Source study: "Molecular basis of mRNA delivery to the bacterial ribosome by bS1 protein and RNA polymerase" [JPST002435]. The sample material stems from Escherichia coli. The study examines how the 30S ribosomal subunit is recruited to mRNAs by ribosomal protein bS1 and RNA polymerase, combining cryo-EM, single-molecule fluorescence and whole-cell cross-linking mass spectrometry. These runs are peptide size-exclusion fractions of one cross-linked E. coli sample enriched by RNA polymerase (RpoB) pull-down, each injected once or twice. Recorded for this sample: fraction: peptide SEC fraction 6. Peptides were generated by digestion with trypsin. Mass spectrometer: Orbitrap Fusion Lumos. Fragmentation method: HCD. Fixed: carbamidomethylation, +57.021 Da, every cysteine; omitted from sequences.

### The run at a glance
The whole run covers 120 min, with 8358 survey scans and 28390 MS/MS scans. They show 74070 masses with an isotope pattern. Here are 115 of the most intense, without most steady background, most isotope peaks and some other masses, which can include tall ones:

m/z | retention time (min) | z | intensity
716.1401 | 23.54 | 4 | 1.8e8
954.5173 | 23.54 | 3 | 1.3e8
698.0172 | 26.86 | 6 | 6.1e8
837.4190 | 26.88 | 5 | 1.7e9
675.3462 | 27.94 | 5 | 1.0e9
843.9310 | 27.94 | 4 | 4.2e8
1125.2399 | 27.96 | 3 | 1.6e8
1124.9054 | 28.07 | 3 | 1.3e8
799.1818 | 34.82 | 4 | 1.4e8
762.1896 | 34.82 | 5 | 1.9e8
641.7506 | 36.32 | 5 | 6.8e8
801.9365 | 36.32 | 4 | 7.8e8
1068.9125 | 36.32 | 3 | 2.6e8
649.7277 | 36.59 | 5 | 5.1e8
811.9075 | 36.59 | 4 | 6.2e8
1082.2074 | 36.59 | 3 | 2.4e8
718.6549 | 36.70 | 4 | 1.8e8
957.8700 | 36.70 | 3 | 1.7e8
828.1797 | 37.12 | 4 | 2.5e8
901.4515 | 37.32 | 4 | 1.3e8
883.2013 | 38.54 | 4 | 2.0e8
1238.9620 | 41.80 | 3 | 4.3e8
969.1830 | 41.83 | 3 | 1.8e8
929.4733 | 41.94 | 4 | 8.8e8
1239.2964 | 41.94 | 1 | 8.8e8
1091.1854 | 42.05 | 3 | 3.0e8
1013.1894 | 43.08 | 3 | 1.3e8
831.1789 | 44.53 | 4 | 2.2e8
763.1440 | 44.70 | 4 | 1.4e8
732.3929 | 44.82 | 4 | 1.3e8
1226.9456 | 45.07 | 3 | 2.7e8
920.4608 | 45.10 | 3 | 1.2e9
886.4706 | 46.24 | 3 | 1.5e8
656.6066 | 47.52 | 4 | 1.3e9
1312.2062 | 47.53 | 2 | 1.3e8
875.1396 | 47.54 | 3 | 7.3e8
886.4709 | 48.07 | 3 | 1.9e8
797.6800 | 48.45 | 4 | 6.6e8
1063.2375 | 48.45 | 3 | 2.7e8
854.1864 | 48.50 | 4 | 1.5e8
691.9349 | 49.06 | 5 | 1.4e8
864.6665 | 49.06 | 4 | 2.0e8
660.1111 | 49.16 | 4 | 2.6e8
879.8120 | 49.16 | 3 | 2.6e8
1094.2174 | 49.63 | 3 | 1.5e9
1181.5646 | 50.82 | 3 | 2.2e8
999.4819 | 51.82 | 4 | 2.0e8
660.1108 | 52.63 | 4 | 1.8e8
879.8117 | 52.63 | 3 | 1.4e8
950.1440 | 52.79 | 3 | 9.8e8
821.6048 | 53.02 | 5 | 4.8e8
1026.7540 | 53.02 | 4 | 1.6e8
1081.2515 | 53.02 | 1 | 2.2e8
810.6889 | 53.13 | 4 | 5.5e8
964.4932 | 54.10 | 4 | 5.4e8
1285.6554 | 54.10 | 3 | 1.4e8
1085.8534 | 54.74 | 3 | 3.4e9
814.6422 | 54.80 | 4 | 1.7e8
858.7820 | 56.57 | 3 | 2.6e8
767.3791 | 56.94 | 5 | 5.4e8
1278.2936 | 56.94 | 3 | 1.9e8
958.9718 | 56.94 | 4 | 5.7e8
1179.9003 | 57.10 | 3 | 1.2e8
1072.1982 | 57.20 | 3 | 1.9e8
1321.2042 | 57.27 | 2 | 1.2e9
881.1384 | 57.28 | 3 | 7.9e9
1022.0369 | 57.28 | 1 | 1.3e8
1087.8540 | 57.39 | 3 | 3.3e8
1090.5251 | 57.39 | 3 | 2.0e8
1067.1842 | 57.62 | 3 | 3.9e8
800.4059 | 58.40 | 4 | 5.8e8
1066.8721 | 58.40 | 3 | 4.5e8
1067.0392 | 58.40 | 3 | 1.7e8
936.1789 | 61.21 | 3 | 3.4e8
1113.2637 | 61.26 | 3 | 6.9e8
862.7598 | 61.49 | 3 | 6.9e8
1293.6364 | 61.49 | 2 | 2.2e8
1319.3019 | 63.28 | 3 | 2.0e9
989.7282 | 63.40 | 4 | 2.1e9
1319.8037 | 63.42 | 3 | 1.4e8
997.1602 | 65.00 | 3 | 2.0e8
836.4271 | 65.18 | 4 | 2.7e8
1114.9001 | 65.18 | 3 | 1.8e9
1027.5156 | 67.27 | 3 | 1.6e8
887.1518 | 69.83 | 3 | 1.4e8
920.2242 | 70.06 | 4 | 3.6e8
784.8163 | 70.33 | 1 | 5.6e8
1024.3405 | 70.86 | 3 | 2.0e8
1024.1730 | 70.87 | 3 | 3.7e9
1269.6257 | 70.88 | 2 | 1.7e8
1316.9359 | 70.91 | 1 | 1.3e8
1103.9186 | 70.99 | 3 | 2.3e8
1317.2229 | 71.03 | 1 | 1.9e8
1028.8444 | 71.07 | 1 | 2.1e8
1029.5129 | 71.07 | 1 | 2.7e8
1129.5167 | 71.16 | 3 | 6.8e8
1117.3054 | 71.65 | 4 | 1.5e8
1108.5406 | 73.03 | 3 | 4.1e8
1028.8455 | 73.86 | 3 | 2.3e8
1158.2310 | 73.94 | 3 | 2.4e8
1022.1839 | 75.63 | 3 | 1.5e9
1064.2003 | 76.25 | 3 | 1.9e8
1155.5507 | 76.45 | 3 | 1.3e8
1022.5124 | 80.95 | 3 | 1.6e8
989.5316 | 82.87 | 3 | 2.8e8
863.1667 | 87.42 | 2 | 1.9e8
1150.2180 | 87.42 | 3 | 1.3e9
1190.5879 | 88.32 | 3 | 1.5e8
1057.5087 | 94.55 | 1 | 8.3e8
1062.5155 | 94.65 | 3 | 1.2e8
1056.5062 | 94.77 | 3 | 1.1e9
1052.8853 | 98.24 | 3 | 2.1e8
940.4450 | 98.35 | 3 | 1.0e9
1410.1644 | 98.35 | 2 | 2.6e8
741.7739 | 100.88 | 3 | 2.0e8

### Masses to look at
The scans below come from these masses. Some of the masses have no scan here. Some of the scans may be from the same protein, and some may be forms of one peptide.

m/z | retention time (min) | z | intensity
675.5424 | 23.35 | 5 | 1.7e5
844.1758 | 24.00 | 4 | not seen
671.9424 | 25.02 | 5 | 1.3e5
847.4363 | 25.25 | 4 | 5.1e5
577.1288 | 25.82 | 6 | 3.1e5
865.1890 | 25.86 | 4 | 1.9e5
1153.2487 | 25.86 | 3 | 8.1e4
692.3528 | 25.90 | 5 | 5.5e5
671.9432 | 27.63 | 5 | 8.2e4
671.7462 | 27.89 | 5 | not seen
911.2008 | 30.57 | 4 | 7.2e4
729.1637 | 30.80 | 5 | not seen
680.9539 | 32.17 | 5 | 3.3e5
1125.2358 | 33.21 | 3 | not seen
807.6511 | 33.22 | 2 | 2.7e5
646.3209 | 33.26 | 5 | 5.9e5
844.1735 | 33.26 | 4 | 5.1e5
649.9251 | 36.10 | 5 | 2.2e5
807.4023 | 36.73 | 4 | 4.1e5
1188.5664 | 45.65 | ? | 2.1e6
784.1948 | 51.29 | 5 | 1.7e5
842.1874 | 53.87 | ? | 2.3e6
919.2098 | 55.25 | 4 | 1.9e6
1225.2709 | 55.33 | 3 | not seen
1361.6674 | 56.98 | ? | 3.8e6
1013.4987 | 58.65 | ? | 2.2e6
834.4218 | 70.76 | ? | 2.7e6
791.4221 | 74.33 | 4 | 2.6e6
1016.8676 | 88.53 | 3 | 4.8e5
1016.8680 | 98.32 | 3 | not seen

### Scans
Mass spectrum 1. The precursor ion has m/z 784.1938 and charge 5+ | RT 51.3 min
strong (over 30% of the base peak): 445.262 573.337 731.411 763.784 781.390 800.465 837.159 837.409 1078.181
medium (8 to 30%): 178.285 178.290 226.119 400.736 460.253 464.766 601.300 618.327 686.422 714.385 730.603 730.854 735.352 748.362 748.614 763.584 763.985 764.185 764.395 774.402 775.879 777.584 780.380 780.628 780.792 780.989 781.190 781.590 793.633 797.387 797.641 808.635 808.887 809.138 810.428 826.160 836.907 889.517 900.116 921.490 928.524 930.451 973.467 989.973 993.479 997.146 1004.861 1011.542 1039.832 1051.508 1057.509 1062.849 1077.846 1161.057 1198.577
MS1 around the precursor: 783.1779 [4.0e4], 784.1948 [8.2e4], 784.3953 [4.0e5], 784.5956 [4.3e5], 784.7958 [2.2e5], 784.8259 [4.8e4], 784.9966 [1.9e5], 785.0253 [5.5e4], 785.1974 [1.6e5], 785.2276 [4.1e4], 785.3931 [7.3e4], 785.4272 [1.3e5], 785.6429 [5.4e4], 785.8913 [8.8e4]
What it could be:
  DKLFNLPFNMNTFHQMWGVKDPQEAQNIINAQK [0.90]
Labelled peaks: 460.253 = y4+; 573.337 = y5+; 686.422 = y6+; 800.465 = y7+; 400.736 = y7++; 928.524 = y8+; 464.766 = y8++; 1062.849 = y27+++; 618.327 = b5+; 731.411 = b6+; 989.973 = b16++; 1161.057 = b19++; 930.451 = b23+++; 973.467 = b24+++; 997.146 = b25+++; 1039.832 = b26+++; 1077.846 = b27+++; 226.119 = b2-H2O+; 601.300 = b5-NH3+; 714.385 = b6-NH3+; 780.792 = precursor-NH3^5; 780.989 = precursor-NH3^5 M+1; 781.190 = precursor-NH3^5 M+2; 781.390 = precursor-NH3^5 M+3; 1078.181 = b27+++ M+1

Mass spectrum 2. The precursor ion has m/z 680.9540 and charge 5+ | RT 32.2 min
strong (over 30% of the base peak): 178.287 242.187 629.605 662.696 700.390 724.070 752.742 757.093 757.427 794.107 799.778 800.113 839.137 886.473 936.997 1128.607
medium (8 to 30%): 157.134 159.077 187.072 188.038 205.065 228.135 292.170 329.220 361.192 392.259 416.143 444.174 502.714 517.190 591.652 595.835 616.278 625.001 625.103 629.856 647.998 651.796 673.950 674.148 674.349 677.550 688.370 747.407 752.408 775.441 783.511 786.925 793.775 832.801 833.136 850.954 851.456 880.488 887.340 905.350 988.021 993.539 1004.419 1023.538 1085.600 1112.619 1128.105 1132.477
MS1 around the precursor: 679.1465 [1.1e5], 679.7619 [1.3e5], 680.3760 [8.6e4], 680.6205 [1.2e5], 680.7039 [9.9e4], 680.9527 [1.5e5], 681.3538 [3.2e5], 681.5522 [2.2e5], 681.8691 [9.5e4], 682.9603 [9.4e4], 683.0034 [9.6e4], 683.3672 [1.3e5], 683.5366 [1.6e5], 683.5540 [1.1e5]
What it could be:
  DANDTGSTE(me)VQVALLTAQINHLQGHFAE(me)HKK [0.30]
Labelled peaks: 786.925 = y13++; 850.954 = y14++; 886.473 = y15++; 936.997 = y16++; 625.001 = y16+++; 993.539 = y17++; 662.696 = y17+++; 700.390 = y18+++; 1085.600 = y19++; 724.070 = y19+++; 757.093 = y20+++; 799.778 = y21+++; 832.801 = y22+++; 880.488 = y23+++; 187.072 = b2+; 416.143 = b4+; 517.190 = b5+; 905.350 = b9+; 1004.419 = b10+; 1132.477 = b11+; 887.340 = b9-H2O+; 159.077 = a2+; 677.550 = precursor-NH3^5; 757.427 = y20+++ M+1; 800.113 = y21+++ M+1; 833.136 = y22+++ M+1; 851.456 = y14++ M+1

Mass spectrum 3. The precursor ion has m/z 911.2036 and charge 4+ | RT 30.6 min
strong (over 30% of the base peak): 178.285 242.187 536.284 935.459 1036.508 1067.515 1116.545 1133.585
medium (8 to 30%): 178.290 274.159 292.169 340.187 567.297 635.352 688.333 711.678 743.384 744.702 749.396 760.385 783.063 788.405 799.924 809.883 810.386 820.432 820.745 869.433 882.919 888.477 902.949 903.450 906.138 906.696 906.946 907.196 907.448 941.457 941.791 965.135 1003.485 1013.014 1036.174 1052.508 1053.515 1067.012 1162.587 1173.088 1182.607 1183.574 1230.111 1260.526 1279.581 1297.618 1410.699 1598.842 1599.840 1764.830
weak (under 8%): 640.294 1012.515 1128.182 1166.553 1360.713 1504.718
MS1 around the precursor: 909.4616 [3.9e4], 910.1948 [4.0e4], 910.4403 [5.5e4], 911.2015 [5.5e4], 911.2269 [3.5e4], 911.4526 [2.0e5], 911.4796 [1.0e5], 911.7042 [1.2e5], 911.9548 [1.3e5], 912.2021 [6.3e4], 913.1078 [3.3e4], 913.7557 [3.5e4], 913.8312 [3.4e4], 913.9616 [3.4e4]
What it could be:
  SLKFETERHEFPNFQGNAVINFTDANVPYTR [0.90]
Labelled peaks: 536.284 = y4+; 635.352 = y5+; 749.396 = y6+; 820.432 = y7+; 935.459 = y8+; 1036.508 = y9+; 1183.574 = y10+; 1297.618 = y11+; 1410.699 = y12+; 1067.012 = b18++; 711.678 = b18+++; 1116.545 = b19++; 744.702 = b19+++; 1173.088 = b20++; 1230.111 = b21++; 869.433 = b22+++; 941.457 = b24+++; 965.135 = b25+++; 1036.174 = b27+++; 1166.553 = y10-NH3+; 906.696 = precursor-H2O++++; 906.946 = precursor-NH3++++; 242.187 = internal LK; 907.196 = precursor-NH3++++ M+1; 907.448 = precursor-NH3++++ M+2; 941.791 = b24+++ M+1; 1067.515 = b18++ M+1

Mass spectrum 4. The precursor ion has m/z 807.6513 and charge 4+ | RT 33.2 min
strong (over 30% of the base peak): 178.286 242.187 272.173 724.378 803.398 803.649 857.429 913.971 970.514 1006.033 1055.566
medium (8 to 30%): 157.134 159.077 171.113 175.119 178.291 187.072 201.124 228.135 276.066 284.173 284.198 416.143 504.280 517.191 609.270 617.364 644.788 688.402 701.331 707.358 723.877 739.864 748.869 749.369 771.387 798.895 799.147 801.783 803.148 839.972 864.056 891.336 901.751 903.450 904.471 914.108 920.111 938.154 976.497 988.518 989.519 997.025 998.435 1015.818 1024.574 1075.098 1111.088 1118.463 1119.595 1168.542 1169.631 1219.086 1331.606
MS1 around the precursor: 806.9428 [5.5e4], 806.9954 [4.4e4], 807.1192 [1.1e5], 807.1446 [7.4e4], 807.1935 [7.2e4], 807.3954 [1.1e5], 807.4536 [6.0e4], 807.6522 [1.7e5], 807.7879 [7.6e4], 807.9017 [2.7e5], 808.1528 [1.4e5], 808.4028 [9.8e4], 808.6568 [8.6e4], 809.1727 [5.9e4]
What it could be:
  DANDTGSTEVQVALLTAQIN(-nh3)HLQGHFAEHK [0.25]
  DANDTGSTEVQVALLTAQINHLQ(-nh3)GHFAEHK [0.05]
Labelled peaks, assuming the first: 284.173 = y2+; 707.358 = y12++; 771.387 = y13++; 857.429 = y15++; 913.971 = y16++; 970.514 = y17++; 1006.033 = y18++; 1055.566 = y19++; 1119.595 = y20++; 904.471 = y25+++; 938.154 = y26+++; 976.497 = y27+++; 187.072 = b2+; 416.143 = b4+; 517.191 = b5+; 891.336 = b9+; 1118.463 = b11+; 997.025 = y18-H2O++; 1111.088 = y20-NH3++; 159.077 = a2+; 803.148 = precursor-H2O++++; 803.398 = precursor-NH3++++; 171.113 = internal VA; 228.135 = internal VQ; 284.198 = internal VAL; 803.649 = precursor-NH3++++ M+1

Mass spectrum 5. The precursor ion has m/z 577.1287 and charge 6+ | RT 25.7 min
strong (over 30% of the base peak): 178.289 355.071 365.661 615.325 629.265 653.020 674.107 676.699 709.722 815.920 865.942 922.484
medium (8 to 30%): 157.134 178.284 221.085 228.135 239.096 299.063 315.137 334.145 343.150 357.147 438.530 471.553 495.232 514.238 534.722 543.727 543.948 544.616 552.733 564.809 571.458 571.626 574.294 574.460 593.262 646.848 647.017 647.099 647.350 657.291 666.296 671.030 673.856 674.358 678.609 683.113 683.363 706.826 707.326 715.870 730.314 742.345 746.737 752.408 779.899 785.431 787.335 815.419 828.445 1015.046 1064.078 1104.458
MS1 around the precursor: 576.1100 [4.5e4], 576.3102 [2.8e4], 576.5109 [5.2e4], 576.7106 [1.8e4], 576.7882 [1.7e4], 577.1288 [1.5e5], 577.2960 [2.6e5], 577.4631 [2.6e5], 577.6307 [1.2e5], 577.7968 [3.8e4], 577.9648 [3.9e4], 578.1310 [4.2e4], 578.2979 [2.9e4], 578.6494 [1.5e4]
What it could be:
  GRDANDTGSTEVQVALLTAQINHLQGHFAEHK [0.90]
Labelled peaks: 715.870 = y12++; 779.899 = y13++; 815.419 = y14++; 543.948 = y14+++; 865.942 = y15++; 922.484 = y16++; 615.325 = y16+++; 653.020 = y17+++; 676.699 = y18+++; 1064.078 = y19++; 709.722 = y19+++; 752.408 = y20+++; 785.431 = y21+++; 828.445 = y22+++; 514.238 = b5+; 629.265 = b6+; 315.137 = b6++; 730.314 = b7+; 365.661 = b7++; 787.335 = b8+; 1104.458 = b11+; 552.733 = b11++; 666.296 = b13++; 357.147 = b7-NH3++; 543.727 = b11-H2O++; 593.262 = b12-H2O++; 657.291 = b13-H2O++; 706.826 = b14-H2O++; 742.345 = b15-H2O++; 574.294 = precursor-NH3^6; 228.135 = internal VQ; 574.460 = precursor-NH3^6 M+1; 707.326 = b14-H2O++ M+1; 815.920 = y14++ M+1

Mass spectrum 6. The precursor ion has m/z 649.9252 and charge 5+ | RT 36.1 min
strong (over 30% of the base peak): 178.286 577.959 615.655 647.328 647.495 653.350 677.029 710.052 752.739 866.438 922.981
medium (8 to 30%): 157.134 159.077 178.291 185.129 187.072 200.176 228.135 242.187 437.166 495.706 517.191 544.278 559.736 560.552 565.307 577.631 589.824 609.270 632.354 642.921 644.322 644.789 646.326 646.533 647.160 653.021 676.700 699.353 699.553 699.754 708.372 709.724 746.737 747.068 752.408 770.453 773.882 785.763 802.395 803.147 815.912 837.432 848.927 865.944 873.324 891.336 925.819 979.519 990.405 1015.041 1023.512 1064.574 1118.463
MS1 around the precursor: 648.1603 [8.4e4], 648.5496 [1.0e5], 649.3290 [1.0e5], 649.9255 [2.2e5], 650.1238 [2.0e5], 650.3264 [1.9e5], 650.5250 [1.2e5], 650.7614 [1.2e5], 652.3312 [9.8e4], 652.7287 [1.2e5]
What it could be:
  DANDTGSTEVQVALLTAQIN(deam)HLQGHFAEHK [0.45]
  DANDTGSTEVQVALLTAQINHLQ(deam)GHFAEHK [0.20]
  DANDTGSTEVQVALLTAQ(deam)INHLQGHFAEHK [0.15]
Labelled peaks, assuming the first: 815.912 = y14++; 544.278 = y14+++; 866.438 = y15++; 577.959 = y15+++; 922.981 = y16++; 615.655 = y16+++; 979.519 = y17++; 653.350 = y17+++; 1015.041 = y18++; 677.029 = y18+++; 1064.574 = y19++; 710.052 = y19+++; 752.739 = y20+++; 785.763 = y21+++; 187.072 = b2+; 517.191 = b5+; 891.336 = b9+; 990.405 = b10+; 1118.463 = b11+; 873.324 = b9-H2O+; 159.077 = a2+; 646.326 = precursor-H2O^5

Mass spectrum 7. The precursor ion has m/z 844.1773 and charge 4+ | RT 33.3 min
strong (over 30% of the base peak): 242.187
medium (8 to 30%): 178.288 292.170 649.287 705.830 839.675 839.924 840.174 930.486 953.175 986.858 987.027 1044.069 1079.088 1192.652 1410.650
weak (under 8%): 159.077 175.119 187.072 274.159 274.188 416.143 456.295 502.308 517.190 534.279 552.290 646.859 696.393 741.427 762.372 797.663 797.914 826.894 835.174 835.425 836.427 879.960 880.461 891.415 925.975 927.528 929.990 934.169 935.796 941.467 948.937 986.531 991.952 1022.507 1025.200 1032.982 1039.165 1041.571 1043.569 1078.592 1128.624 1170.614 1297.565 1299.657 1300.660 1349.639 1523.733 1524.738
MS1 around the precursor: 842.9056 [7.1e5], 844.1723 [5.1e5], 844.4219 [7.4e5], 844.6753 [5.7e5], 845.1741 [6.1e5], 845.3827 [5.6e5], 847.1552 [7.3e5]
What it could be:
  DANDTGSTEVQVALLTAQIN(deam)HLQGHFAEHKK [0.45]
  DANDTGSTEVQVALLTAQINHLQ(deam)GHFAEHKK [0.15]
  DANDTGSTEVQVALLTAQ(deam)INHLQGHFAEHKK [0.15]
Labelled peaks, assuming the first: 879.960 = y15++; 930.486 = y16++; 987.027 = y17++; 1043.569 = y18++; 1079.088 = y19++; 1128.624 = y20++; 1192.652 = y21++; 934.169 = y25+++; 953.175 = y26+++; 986.858 = y27+++; 1025.200 = y28+++; 797.663 = y29++++; 187.072 = b2+; 416.143 = b4+; 517.190 = b5+; 159.077 = a2+; 839.675 = precursor-H2O++++; 839.924 = precursor-NH3++++; 797.914 = y29++++ M+1; 840.174 = precursor-NH3++++ M+1; 880.461 = y15++ M+1; 1044.069 = y18++ M+1

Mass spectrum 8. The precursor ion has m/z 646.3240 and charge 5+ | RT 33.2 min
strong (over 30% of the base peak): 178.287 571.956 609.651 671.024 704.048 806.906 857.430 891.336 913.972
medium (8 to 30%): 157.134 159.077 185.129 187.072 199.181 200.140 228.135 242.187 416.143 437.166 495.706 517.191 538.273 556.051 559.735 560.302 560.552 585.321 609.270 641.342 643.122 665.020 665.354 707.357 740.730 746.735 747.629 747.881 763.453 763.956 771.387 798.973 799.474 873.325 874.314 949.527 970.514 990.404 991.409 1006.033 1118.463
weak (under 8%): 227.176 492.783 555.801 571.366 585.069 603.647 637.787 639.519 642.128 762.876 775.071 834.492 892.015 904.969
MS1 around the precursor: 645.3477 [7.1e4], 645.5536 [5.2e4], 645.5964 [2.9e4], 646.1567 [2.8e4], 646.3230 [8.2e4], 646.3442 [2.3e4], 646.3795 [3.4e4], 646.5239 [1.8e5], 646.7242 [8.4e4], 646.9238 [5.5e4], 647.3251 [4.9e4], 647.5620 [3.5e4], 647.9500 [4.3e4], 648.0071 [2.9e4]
What it could be: unidentified

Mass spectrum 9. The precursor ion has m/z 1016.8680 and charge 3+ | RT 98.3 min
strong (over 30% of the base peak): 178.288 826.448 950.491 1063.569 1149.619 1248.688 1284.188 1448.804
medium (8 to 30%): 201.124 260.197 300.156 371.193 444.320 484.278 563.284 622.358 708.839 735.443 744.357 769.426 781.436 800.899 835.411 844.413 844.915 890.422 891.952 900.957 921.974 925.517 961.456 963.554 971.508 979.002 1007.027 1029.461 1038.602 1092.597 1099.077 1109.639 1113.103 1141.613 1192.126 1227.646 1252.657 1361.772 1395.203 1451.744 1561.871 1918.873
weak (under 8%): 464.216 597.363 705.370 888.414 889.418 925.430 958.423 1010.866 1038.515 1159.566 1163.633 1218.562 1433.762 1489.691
What it could be:
  YGDKVPE(me)NLEEQAISLVGEDLYQALIK [0.40]
  YGDKVPENLE(me)EQAISLVGEDLYQALIK [0.40]
Labelled peaks, assuming the first: 260.197 = y2+; 444.320 = y4+; 735.443 = y6+; 963.554 = y8+; 1092.597 = y9+; 1149.619 = y10+; 1248.688 = y11+; 1361.772 = y12+; 1448.804 = y13+; 464.216 = b4+; 563.284 = b5+; 1159.566 = b10+; 708.839 = b12++; 744.357 = b13++; 800.899 = b14++; 844.413 = b15++; 900.957 = b16++; 950.491 = b17++; 979.002 = b18++; 1395.203 = b25++; 1451.744 = b26++; 1284.188 = y23-H2O++; 835.411 = b15-H2O++; 891.952 = b16-H2O++; 1010.866 = precursor-H2O+++; 201.124 = internal IS; 371.193 = internal E(me)NL; 844.915 = b15++ M+1

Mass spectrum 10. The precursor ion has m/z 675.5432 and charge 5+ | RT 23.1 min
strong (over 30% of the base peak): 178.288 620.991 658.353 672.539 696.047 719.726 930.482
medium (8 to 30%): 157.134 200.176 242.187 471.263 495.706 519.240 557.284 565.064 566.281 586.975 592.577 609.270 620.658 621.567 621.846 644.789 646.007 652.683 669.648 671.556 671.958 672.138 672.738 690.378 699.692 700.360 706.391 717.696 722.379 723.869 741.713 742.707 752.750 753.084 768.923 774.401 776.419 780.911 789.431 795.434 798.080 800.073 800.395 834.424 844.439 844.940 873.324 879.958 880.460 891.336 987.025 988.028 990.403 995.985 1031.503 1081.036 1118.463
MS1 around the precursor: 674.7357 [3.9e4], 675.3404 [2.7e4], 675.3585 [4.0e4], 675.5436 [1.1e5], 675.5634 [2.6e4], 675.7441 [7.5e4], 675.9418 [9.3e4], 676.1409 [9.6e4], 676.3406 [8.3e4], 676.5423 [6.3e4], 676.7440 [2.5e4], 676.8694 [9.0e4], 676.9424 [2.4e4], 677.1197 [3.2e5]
What it could be:
  DANDTGSTEVQVALLTAQIN(deam)HLQGHFAEHKK [0.25]
  DANDTGSTEVQVALLTAQINHLQ(deam)GHFAEHKK [0.10]
Labelled peaks, assuming the first: 723.869 = y12++; 844.439 = y14++; 879.958 = y15++; 586.975 = y15+++; 930.482 = y16++; 620.658 = y16+++; 987.025 = y17++; 658.353 = y17+++; 696.047 = y18+++; 719.726 = y19+++; 752.750 = y20+++; 795.434 = y21+++; 891.336 = b9+; 990.403 = b10+; 1118.463 = b11+; 873.324 = b9-H2O+; 672.138 = precursor-NH3^5; 753.084 = y20+++ M+1; 844.940 = y14++ M+1; 880.460 = y15++ M+1

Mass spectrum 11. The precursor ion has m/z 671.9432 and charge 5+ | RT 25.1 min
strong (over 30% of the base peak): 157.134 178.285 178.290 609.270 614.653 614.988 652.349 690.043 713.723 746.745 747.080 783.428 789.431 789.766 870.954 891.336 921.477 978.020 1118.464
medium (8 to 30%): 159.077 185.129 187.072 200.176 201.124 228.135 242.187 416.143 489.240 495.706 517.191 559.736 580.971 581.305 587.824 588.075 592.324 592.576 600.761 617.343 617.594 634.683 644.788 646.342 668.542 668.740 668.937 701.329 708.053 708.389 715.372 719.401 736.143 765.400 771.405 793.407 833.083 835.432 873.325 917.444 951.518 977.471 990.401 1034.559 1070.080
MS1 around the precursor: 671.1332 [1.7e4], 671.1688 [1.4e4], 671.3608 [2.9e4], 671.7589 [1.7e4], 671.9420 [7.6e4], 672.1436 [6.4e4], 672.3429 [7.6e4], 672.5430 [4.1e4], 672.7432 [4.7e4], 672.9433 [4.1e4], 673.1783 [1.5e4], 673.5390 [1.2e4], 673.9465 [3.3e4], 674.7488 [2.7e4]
What it could be:
  DANDTGSTEVQVALLTAQIN(-nh3)HLQGHFAEHKK [0.20]
  DANDTGSTEVQVALLTAQINHLQ(-nh3)GHFAEHKK [0.05]
Labelled peaks, assuming the first: 771.405 = y13++; 835.432 = y14++; 870.954 = y15++; 580.971 = y15+++; 921.477 = y16++; 614.653 = y16+++; 978.020 = y17++; 652.349 = y17+++; 1034.559 = y18++; 690.043 = y18+++; 1070.080 = y19++; 713.723 = y19+++; 746.745 = y20+++; 789.431 = y21+++; 187.072 = b2+; 416.143 = b4+; 517.191 = b5+; 891.336 = b9+; 990.401 = b10+; 1118.464 = b11+; 873.325 = b9-H2O+; 159.077 = a2+; 668.542 = precursor-NH3^5; 157.134 = internal AL-CO; 185.129 = internal AL; 228.135 = internal VQ; 581.305 = y15+++ M+1; 614.988 = y16+++ M+1; 668.740 = precursor-NH3^5 M+1; 668.937 = precursor-NH3^5 M+2; 747.080 = y20+++ M+1; 789.766 = y21+++ M+1

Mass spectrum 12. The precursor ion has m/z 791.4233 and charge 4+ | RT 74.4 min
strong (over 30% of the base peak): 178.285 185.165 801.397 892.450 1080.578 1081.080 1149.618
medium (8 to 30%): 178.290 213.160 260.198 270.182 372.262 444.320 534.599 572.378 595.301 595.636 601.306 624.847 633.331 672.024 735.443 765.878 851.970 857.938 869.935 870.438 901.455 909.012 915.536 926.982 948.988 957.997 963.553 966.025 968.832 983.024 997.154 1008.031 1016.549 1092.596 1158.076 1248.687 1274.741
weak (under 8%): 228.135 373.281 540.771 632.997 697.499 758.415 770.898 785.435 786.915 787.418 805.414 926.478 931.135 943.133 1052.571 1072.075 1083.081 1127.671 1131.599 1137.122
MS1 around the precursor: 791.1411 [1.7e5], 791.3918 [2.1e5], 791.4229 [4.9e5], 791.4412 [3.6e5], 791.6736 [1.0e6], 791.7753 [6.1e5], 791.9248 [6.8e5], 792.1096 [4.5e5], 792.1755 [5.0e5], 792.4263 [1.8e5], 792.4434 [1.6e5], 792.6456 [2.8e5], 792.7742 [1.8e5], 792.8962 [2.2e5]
What it could be:
  KYGDKVPENLEEQAISLVGEDLYQALIK [0.99]
Labelled peaks: 260.198 = y2+; 373.281 = y3+; 444.320 = y4+; 572.378 = y5+; 735.443 = y6+; 963.553 = y8+; 1092.596 = y9+; 1149.618 = y10+; 1248.687 = y11+; 624.847 = y11++; 765.878 = b13++; 801.397 = b14++; 534.599 = b14+++; 857.938 = b15++; 901.455 = b16++; 601.306 = b16+++; 957.997 = b17++; 672.024 = b18+++; 1158.076 = b21++; 1131.599 = y10-H2O+; 892.450 = b16-H2O++; 948.988 = b17-H2O++; 786.915 = precursor-H2O++++; 270.182 = internal LVG

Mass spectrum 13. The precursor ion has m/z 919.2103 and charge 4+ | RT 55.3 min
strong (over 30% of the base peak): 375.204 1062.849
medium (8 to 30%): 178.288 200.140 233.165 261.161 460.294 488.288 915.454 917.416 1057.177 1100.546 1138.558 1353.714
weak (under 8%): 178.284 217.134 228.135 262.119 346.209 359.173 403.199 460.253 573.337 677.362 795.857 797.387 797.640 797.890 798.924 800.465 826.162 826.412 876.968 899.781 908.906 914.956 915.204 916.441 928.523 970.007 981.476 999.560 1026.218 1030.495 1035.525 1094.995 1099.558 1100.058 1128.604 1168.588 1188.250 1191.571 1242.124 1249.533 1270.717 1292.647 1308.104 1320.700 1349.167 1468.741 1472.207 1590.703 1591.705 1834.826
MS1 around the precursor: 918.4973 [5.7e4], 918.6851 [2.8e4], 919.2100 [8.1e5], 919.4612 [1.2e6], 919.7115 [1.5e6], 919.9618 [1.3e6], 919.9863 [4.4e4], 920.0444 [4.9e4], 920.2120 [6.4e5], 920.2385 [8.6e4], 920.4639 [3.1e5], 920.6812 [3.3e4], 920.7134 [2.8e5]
Relative to scan 1, this peptide measures about 243.12 Da lighter. Shared peaks include that scan's y4+, y5+, y7+, y8+ and y27+++. Moved by the same mass: scan 1's b5+ to 375.204 (b3+ here), b6+ to 488.288 (b4+ here).
What it could be:
  LFNLPFNMNTFHQMWGVKDPQEAQNIINAQK [0.99]
Labelled peaks: 346.209 = y3+; 460.253 = y4+; 573.337 = y5+; 800.465 = y7+; 928.523 = y8+; 999.560 = y9+; 1128.604 = y10+; 1353.714 = y12+; 677.362 = y12++; 1468.741 = y13+; 798.924 = y14++; 876.968 = y16++; 970.007 = y17++; 1035.525 = y18++; 1099.558 = y19++; 1349.167 = y23++; 899.781 = y23+++; 981.476 = y25+++; 1030.495 = y26+++; 1062.849 = y27+++; 1100.546 = y28+++; 1138.558 = y29+++; 261.161 = b2+; 375.204 = b3+; 488.288 = b4+; 233.165 = a2+; 460.294 = a4+; 914.956 = precursor-NH3++++; 200.140 = internal NL-CO; 228.135 = internal NL; 262.119 = internal FN; 359.173 = internal PFN; 915.204 = precursor-NH3++++ M+1; 915.454 = precursor-NH3++++ M+2; 1100.058 = y19++ M+1

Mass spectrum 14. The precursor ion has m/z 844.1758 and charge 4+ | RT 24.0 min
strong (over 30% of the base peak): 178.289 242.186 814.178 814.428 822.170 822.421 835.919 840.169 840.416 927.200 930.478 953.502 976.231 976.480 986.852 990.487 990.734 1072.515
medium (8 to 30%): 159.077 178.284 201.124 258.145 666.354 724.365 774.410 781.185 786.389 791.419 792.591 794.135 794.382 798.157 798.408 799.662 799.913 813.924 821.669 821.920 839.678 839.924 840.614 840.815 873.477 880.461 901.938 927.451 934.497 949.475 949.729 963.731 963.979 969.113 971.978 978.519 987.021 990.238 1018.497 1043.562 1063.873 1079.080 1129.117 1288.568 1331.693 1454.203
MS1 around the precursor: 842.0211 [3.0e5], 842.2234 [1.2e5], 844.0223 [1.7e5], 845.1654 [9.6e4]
What it could be:
  DANDTGSTEVQVALLTAQIN(deam)HLQGHFAEHKK [0.40]
  DANDTGSTEVQVALLTAQ(deam)INHLQGHFAEHKK [0.15]
Labelled peaks, assuming the first: 953.502 = y8+; 1331.693 = y11+; 666.354 = y11++; 930.478 = y16++; 987.021 = y17++; 1043.562 = y18++; 1079.080 = y19++; 986.852 = y27+++; 1288.568 = b13+; 835.919 = y14-NH3++; 159.077 = a2+; 839.678 = precursor-H2O++++; 839.924 = precursor-NH3++++; 840.169 = precursor-NH3++++ M+1; 840.416 = precursor-NH3++++ M+2

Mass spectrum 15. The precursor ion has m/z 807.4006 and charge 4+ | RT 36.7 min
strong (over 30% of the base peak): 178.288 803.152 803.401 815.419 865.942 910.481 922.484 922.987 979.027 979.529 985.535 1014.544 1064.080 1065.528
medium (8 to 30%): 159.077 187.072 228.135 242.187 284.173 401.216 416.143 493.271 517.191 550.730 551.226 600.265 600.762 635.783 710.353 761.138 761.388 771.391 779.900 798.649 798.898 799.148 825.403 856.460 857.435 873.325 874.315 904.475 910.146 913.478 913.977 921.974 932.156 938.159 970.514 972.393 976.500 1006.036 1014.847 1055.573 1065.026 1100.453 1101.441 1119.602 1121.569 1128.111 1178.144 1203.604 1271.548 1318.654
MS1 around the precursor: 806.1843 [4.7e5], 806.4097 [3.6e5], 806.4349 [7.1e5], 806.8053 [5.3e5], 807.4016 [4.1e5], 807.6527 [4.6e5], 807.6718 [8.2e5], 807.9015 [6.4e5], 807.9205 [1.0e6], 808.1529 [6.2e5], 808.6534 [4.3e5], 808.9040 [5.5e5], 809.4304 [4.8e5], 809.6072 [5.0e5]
What it could be:
  DANDTGS(-h2o)TEVQVALLTAQINHLQGHFAEHK [0.30]
  DANDTGST(-h2o)EVQVALLTAQINHLQGHFAEHK [0.25]
  DANDTGSTE(-h2o)VQVALLTAQINHLQGHFAEHK [0.25]
Labelled peaks, assuming the first: 284.173 = y2+; 825.403 = y7+; 1203.604 = y10+; 779.900 = y13++; 815.419 = y14++; 865.942 = y15++; 922.484 = y16++; 979.027 = y17++; 1014.544 = y18++; 1064.080 = y19++; 1128.111 = y20++; 187.072 = b2+; 416.143 = b4+; 517.191 = b5+; 873.325 = b9+; 972.393 = b10+; 1100.453 = b11+; 771.391 = y13-NH3++; 857.435 = y15-NH3++; 913.478 = y16-H2O++; 913.977 = y16-NH3++; 970.514 = y17-NH3++; 1006.036 = y18-NH3++; 1055.573 = y19-NH3++; 1119.602 = y20-NH3++; 159.077 = a2+; 803.152 = precursor-NH3++++; 228.135 = internal VQ; 803.401 = precursor-NH3++++ M+1; 922.987 = y16++ M+1; 979.529 = y17++ M+1

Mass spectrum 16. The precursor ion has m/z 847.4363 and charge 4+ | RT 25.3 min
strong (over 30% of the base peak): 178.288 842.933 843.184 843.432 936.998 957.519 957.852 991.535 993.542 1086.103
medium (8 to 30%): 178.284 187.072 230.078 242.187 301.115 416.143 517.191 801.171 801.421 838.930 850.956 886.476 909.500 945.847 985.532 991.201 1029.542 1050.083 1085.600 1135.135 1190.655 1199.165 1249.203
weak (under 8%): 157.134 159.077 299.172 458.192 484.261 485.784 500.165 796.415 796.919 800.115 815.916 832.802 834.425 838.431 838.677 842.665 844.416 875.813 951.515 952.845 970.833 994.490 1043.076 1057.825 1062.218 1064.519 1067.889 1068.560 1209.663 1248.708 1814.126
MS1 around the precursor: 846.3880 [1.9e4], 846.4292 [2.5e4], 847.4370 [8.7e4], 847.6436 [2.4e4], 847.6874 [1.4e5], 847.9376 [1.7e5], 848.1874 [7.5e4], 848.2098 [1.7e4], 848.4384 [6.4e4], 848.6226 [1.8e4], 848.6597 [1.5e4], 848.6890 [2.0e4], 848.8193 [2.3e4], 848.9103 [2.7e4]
What it could be:
  DANDTGSTEVQVALLTAQINHLQGHFAE(me)HKK [0.70]
  DANDTGSTEVQVALLTAQINHLQGHFAEHK(me)K [0.10]
Labelled peaks, assuming the first: 484.261 = y8++; 850.956 = y14++; 886.476 = y15++; 936.998 = y16++; 993.542 = y17++; 1050.083 = y18++; 1085.600 = y19++; 1135.135 = y20++; 1199.165 = y21++; 1248.708 = y22++; 832.802 = y22+++; 875.813 = y23+++; 909.500 = y24+++; 957.519 = y26+++; 991.201 = y27+++; 1029.542 = y28+++; 187.072 = b2+; 301.115 = b3+; 416.143 = b4+; 517.191 = b5+; 1190.655 = y10-H2O+; 500.165 = b5-NH3+; 159.077 = a2+; 842.933 = precursor-H2O++++; 843.184 = precursor-NH3++++; 230.078 = internal ND; 299.172 = internal QVA; 843.432 = precursor-NH3++++ M+1; 957.852 = y26+++ M+1; 991.535 = y27+++ M+1; 1086.103 = y19++ M+1; 1249.203 = y22++ M+1

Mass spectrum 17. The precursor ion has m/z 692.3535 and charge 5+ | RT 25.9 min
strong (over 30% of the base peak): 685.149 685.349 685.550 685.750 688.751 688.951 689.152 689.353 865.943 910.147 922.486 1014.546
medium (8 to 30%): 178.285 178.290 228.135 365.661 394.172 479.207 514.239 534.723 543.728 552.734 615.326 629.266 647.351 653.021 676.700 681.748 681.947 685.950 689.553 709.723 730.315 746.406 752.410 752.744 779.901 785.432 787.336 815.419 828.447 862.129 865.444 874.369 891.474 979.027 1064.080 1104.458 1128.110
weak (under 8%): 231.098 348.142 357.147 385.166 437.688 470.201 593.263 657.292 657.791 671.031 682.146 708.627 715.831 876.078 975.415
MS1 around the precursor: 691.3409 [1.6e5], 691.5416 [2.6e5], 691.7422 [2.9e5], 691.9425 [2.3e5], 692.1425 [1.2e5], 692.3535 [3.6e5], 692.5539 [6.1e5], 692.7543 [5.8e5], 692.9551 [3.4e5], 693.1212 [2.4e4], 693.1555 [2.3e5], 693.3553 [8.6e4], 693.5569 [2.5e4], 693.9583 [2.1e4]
Same neutral mass as scan 5, in a different charge state and at about the same time. Recurring here: that scan's y16+++, y17+++, y18+++, y19++, y19+++, y20+++, y21+++ and y22+++.
What it could be:
  GRDANDTGSTEVQVALLTAQINHLQGHFAEHK [0.90]
Labelled peaks: 779.901 = y13++; 815.419 = y14++; 865.943 = y15++; 922.486 = y16++; 615.326 = y16+++; 979.027 = y17++; 653.021 = y17+++; 1014.546 = y18++; 676.700 = y18+++; 1064.080 = y19++; 709.723 = y19+++; 1128.110 = y20++; 752.410 = y20+++; 785.432 = y21+++; 828.447 = y22+++; 862.129 = y23+++; 910.147 = y25+++; 514.239 = b5+; 629.266 = b6+; 730.315 = b7+; 365.661 = b7++; 787.336 = b8+; 394.172 = b8++; 874.369 = b9+; 437.688 = b9++; 975.415 = b10+; 1104.458 = b11+; 552.734 = b11++; 715.831 = b14++; 357.147 = b7-NH3++; 385.166 = b8-H2O++; 479.207 = b10-H2O++; 543.728 = b11-H2O++; 593.263 = b12-H2O++; 657.292 = b13-H2O++; 688.751 = precursor-H2O^5; 688.951 = precursor-NH3^5; 228.135 = internal VQ; 231.098 = internal TE; 657.791 = b13-H2O++ M+1; 689.152 = precursor-NH3^5 M+1; 689.353 = precursor-NH3^5 M+2; 689.553 = precursor-NH3^5 M+3; 752.744 = y20+++ M+1

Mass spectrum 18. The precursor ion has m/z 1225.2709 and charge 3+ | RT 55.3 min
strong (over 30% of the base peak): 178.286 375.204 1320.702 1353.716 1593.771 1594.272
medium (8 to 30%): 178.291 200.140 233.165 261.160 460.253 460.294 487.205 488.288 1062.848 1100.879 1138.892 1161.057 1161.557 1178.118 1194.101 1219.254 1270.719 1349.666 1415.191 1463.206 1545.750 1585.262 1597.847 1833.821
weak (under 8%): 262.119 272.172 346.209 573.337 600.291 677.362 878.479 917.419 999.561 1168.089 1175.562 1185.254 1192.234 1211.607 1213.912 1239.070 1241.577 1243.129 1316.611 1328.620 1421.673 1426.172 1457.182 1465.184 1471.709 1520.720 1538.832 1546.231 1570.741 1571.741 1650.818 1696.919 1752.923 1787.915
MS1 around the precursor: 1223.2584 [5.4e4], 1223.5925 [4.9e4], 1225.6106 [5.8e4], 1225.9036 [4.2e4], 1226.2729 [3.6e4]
The same neutral mass as scan 13, at another charge and at about the same time. The peaks in common include scan 13's b3+, b4+, y3+, y4+, y5+, y9+, y12+ and y12++.
What it could be:
  LFNLPFNMNTFHQMWGVKDPQEAQNIINAQK [0.90]
Labelled peaks: 346.209 = y3+; 460.253 = y4+; 573.337 = y5+; 999.561 = y9+; 1353.716 = y12+; 677.362 = y12++; 1752.923 = y16+; 1168.089 = y20++; 1471.709 = y25++; 1593.771 = y27++; 261.160 = b2+; 375.204 = b3+; 488.288 = b4+; 1161.057 = b19++; 1463.206 = y25-NH3++; 1585.262 = y27-NH3++; 1175.562 = b10-NH3+; 233.165 = a2+; 460.294 = a4+; 1161.557 = b19++ M+1; 1594.272 = y27++ M+1

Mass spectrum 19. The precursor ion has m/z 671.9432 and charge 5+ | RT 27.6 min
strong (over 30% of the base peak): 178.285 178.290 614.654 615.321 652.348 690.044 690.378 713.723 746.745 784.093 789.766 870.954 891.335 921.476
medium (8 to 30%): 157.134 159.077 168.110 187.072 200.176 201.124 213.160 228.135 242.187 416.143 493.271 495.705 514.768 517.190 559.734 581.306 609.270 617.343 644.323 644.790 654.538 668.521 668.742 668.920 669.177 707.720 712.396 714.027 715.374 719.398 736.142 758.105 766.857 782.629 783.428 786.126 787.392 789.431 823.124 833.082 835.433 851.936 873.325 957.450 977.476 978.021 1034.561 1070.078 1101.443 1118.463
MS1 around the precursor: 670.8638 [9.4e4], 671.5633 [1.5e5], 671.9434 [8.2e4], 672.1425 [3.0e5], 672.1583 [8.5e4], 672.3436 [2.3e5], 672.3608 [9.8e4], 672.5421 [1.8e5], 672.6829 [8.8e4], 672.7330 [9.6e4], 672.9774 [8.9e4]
What it could be:
  DANDTGSTEVQVALLTAQIN(-nh3)HLQGHFAEHKK [0.25]
  DANDTGSTEVQVALLTAQ(-nh3)INHLQGHFAEHKK [0.05]
  DANDTGSTEVQVALLTAQINHLQ(-nh3)GHFAEHKK [0.05]
Labelled peaks, assuming the first: 835.433 = y14++; 870.954 = y15++; 921.476 = y16++; 614.654 = y16+++; 978.021 = y17++; 652.348 = y17+++; 1034.561 = y18++; 690.044 = y18+++; 1070.078 = y19++; 713.723 = y19+++; 746.745 = y20+++; 789.431 = y21+++; 187.072 = b2+; 416.143 = b4+; 517.190 = b5+; 891.335 = b9+; 1118.463 = b11+; 873.325 = b9-H2O+; 1101.443 = b11-NH3+; 159.077 = a2+; 690.378 = y18+++ M+1

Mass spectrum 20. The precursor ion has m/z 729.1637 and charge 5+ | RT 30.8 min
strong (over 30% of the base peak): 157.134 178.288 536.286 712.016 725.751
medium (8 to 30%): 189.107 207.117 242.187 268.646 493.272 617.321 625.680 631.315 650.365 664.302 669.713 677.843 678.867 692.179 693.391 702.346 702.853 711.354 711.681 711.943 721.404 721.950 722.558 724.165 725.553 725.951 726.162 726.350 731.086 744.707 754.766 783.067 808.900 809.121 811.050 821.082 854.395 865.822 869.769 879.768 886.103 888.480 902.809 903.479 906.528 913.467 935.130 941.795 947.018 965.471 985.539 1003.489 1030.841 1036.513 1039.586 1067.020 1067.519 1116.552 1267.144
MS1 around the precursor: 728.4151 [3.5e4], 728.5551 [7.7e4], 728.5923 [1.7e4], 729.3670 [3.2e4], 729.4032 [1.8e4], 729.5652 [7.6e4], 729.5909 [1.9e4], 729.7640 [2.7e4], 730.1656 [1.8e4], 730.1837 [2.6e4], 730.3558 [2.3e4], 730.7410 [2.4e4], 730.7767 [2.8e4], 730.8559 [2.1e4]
The same neutral mass as scan 3, in a different charge state and at about the same time. Recurring here: that scan's b18++, b18+++, b19++, b19+++, y4+ and y9+.
What it could be:
  SLKFETERHEFPNFQGNAVINFTDANVPYTR [0.60]
Labelled peaks: 536.286 = y4+; 268.646 = y4++; 1036.513 = y9+; 702.853 = b11++; 1067.020 = b18++; 711.681 = b18+++; 1116.552 = b19++; 744.707 = b19+++; 965.471 = b16-H2O++; 712.016 = b18+++ M+1; 1067.519 = b18++ M+1

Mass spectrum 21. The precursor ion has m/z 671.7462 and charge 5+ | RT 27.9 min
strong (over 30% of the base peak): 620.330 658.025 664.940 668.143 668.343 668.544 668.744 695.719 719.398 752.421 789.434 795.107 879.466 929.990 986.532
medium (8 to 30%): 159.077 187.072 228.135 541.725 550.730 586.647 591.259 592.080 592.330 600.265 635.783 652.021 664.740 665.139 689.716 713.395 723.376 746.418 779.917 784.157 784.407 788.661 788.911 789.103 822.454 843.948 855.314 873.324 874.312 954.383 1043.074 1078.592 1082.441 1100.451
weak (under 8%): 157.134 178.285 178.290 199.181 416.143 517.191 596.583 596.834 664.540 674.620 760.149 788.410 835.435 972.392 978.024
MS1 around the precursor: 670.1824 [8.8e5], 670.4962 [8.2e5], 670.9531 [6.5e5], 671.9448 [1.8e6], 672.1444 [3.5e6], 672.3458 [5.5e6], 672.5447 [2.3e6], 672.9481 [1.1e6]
What it could be:
  DANDTGS(-h2o)TEVQVALLTAQINHLQGHFAEHKK [0.15]
  DANDTGST(-h2o)EVQVALLTAQINHLQGHFAEHKK [0.10]
  DANDTGSTE(-h2o)VQVALLTAQINHLQGHFAEHKK [0.10]
Labelled peaks, assuming the first: 723.376 = y12++; 779.917 = y13++; 843.948 = y14++; 879.466 = y15++; 586.647 = y15+++; 929.990 = y16++; 620.330 = y16+++; 986.532 = y17++; 658.025 = y17+++; 1043.074 = y18++; 695.719 = y18+++; 1078.592 = y19++; 719.398 = y19+++; 752.421 = y20+++; 795.107 = y21+++; 187.072 = b2+; 416.143 = b4+; 517.191 = b5+; 873.324 = b9+; 972.392 = b10+; 1100.451 = b11+; 835.435 = y14-NH3++; 978.024 = y17-NH3++; 855.314 = b9-H2O+; 954.383 = b10-H2O+; 1082.441 = b11-H2O+; 159.077 = a2+; 668.143 = precursor-H2O^5; 668.343 = precursor-NH3^5; 228.135 = internal VQ; 668.544 = precursor-NH3^5 M+1; 668.744 = precursor-NH3^5 M+2

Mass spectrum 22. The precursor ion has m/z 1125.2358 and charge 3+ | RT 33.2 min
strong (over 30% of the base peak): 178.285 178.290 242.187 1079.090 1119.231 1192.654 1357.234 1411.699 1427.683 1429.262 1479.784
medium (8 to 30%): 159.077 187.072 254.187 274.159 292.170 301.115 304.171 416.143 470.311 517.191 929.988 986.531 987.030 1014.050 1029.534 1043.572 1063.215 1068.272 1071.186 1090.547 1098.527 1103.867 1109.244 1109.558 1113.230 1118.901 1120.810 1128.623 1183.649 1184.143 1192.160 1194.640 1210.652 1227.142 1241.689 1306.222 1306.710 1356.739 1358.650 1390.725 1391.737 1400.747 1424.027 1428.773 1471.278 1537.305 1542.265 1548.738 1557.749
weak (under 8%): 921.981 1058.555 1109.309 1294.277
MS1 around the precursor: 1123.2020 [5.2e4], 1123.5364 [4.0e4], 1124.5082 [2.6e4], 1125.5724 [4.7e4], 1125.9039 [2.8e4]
What it could be:
  DANDTGSTEVQVALLTAQIN(deam)HLQGHFAEHKK [0.20]
  DANDTGSTEVQVALLTAQ(deam)INHLQGHFAEHKK [0.05]
Labelled peaks, assuming the first: 1194.640 = y10+; 987.030 = y17++; 1043.572 = y18++; 1079.090 = y19++; 1128.623 = y20++; 1192.654 = y21++; 1306.710 = y23++; 1357.234 = y24++; 1400.747 = y25++; 1429.262 = y26++; 1479.784 = y27++; 1537.305 = y28++; 1063.215 = y29+++; 187.072 = b2+; 301.115 = b3+; 416.143 = b4+; 517.191 = b5+; 921.981 = y16-NH3++; 1183.649 = y21-H2O++; 1184.143 = y21-NH3++; 1391.737 = y25-H2O++; 1471.278 = y27-NH3++; 159.077 = a2+; 1119.231 = precursor-H2O+++

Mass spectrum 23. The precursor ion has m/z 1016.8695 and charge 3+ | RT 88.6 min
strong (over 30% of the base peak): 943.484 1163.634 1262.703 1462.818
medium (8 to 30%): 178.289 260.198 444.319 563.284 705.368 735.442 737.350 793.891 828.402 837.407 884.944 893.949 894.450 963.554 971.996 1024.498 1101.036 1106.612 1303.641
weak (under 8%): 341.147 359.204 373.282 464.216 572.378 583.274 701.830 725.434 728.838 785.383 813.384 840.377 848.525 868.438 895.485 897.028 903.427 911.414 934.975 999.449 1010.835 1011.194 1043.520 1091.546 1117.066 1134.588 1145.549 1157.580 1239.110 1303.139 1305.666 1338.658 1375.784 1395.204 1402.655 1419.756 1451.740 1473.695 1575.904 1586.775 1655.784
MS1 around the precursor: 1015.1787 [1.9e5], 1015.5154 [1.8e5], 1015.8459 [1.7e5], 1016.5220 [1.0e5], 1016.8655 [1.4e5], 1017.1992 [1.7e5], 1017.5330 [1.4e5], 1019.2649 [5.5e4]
Compared with scan 12, this peptide measures about 114.08 Da lighter. The peaks in common include that scan's y2+, y3+, y4+, y5+, y6+ and y8+. Shifted by that mass, divided by the ion's charge: scan 12's b21++ to 1101.036 (b20++ here).
What it could be:
  YGDKVPENLEEQAISLVGE(me)DLYQALIK [0.90]
Labelled peaks: 260.198 = y2+; 373.282 = y3+; 444.319 = y4+; 572.378 = y5+; 735.442 = y6+; 848.525 = y7+; 963.554 = y8+; 1106.612 = y9+; 1163.634 = y10+; 1262.703 = y11+; 1375.784 = y12+; 1462.818 = y13+; 1575.904 = y14+; 464.216 = b4+; 563.284 = b5+; 903.427 = b8+; 1145.549 = b10+; 1402.655 = b12+; 701.830 = b12++; 1473.695 = b13+; 737.350 = b13++; 1586.775 = b14+; 793.891 = b14++; 837.407 = b15++; 893.949 = b16++; 943.484 = b17++; 971.996 = b18++; 1043.520 = b19++; 1101.036 = b20++; 1157.580 = b21++; 1239.110 = b22++; 1303.139 = b23++; 1338.658 = b24++; 1395.204 = b25++; 1451.740 = b26++; 728.838 = b13-NH3++; 785.383 = b14-NH3++; 1655.784 = b15-H2O+; 828.402 = b15-H2O++; 884.944 = b16-H2O++; 934.975 = b17-NH3++; 1011.194 = precursor-NH3+++; 341.147 = internal PEN; 583.274 = internal PENLE; 894.450 = b16++ M+1; 1303.641 = b23++ M+1

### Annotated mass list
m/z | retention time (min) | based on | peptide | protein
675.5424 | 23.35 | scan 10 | DANDTGSTEVQVALLTAQIN(deam)HLQGHFAEHKK (only a guess) | rpsO, if the peptide is right
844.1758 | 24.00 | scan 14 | DANDTGSTEVQVALLTAQIN(deam)HLQGHFAEHKK (only a guess) | rpsO, if the peptide is right
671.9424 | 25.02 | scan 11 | DANDTGSTEVQVALLTAQIN(-nh3)HLQGHFAEHKK (only a guess) | rpsO, if the peptide is right
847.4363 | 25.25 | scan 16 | DANDTGSTEVQVALLTAQINHLQGHFAE(me)HKK (uncertain) | rpsO, if the peptide is right
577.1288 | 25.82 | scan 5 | GRDANDTGSTEVQVALLTAQINHLQGHFAEHK | rpsO
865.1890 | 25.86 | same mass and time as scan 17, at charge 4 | GRDANDTGSTEVQVALLTAQINHLQGHFAEHK | rpsO
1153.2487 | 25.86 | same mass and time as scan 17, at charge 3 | GRDANDTGSTEVQVALLTAQINHLQGHFAEHK | rpsO
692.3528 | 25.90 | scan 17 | GRDANDTGSTEVQVALLTAQINHLQGHFAEHK | rpsO
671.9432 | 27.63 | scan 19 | DANDTGSTEVQVALLTAQIN(-nh3)HLQGHFAEHKK (only a guess) | rpsO, if the peptide is right
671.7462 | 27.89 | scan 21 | DANDTGS(-h2o)TEVQVALLTAQINHLQGHFAEHKK (only a guess) | rpsO, if the peptide is right
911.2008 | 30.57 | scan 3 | SLKFETERHEFPNFQGNAVINFTDANVPYTR | glf
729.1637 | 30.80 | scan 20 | SLKFETERHEFPNFQGNAVINFTDANVPYTR (uncertain) | glf, if the peptide is right
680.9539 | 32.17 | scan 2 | DANDTGSTE(me)VQVALLTAQINHLQGHFAE(me)HKK (only a guess) | rpsO, if the peptide is right
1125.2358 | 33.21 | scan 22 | DANDTGSTEVQVALLTAQIN(deam)HLQGHFAEHKK (only a guess) | rpsO, if the peptide is right
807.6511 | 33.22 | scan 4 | DANDTGSTEVQVALLTAQIN(-nh3)HLQGHFAEHK (only a guess) | rpsO, if the peptide is right
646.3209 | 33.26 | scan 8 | no label | -
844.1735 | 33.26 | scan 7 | DANDTGSTEVQVALLTAQIN(deam)HLQGHFAEHKK (only a guess) | rpsO, if the peptide is right
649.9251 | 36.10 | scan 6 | DANDTGSTEVQVALLTAQIN(deam)HLQGHFAEHK (only a guess) | rpsO, if the peptide is right
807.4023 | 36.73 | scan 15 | DANDTGS(-h2o)TEVQVALLTAQINHLQGHFAEHK (site uncertain) | rpsO
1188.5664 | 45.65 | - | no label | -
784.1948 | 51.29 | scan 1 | DKLFNLPFNMNTFHQMWGVKDPQEAQNIINAQK | glf
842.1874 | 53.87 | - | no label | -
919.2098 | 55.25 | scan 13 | LFNLPFNMNTFHQMWGVKDPQEAQNIINAQK | glf
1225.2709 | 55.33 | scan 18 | LFNLPFNMNTFHQMWGVKDPQEAQNIINAQK | glf
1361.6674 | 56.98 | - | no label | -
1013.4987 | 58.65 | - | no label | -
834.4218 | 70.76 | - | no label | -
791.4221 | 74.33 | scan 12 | KYGDKVPENLEEQAISLVGEDLYQALIK | glf
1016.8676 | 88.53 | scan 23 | YGDKVPENLEEQAISLVGE(me)DLYQALIK | glf
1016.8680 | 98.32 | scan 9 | YGDKVPE(me)NLEEQAISLVGEDLYQALIK (site uncertain) | glf

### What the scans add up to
- Scans 1, 3, 9, 12, 13, 18 and 23: 5 peptides of UDP-galactopyranose mutase (glf, P37747). These scans cover residues 88-120, 122-149 and 248-278 of its 367 residues. Scan 20 may belong here too.
- Scans 5, 15 and 17: 2 peptides of Small ribosomal subunit protein uS15 (rpsO, Q8X9M2). These scans cover residues 16-47 of its 89 residues. Scans 2, 4, 6, 7, 10, 11, 14, 16, 19, 21 and 22 may belong here too.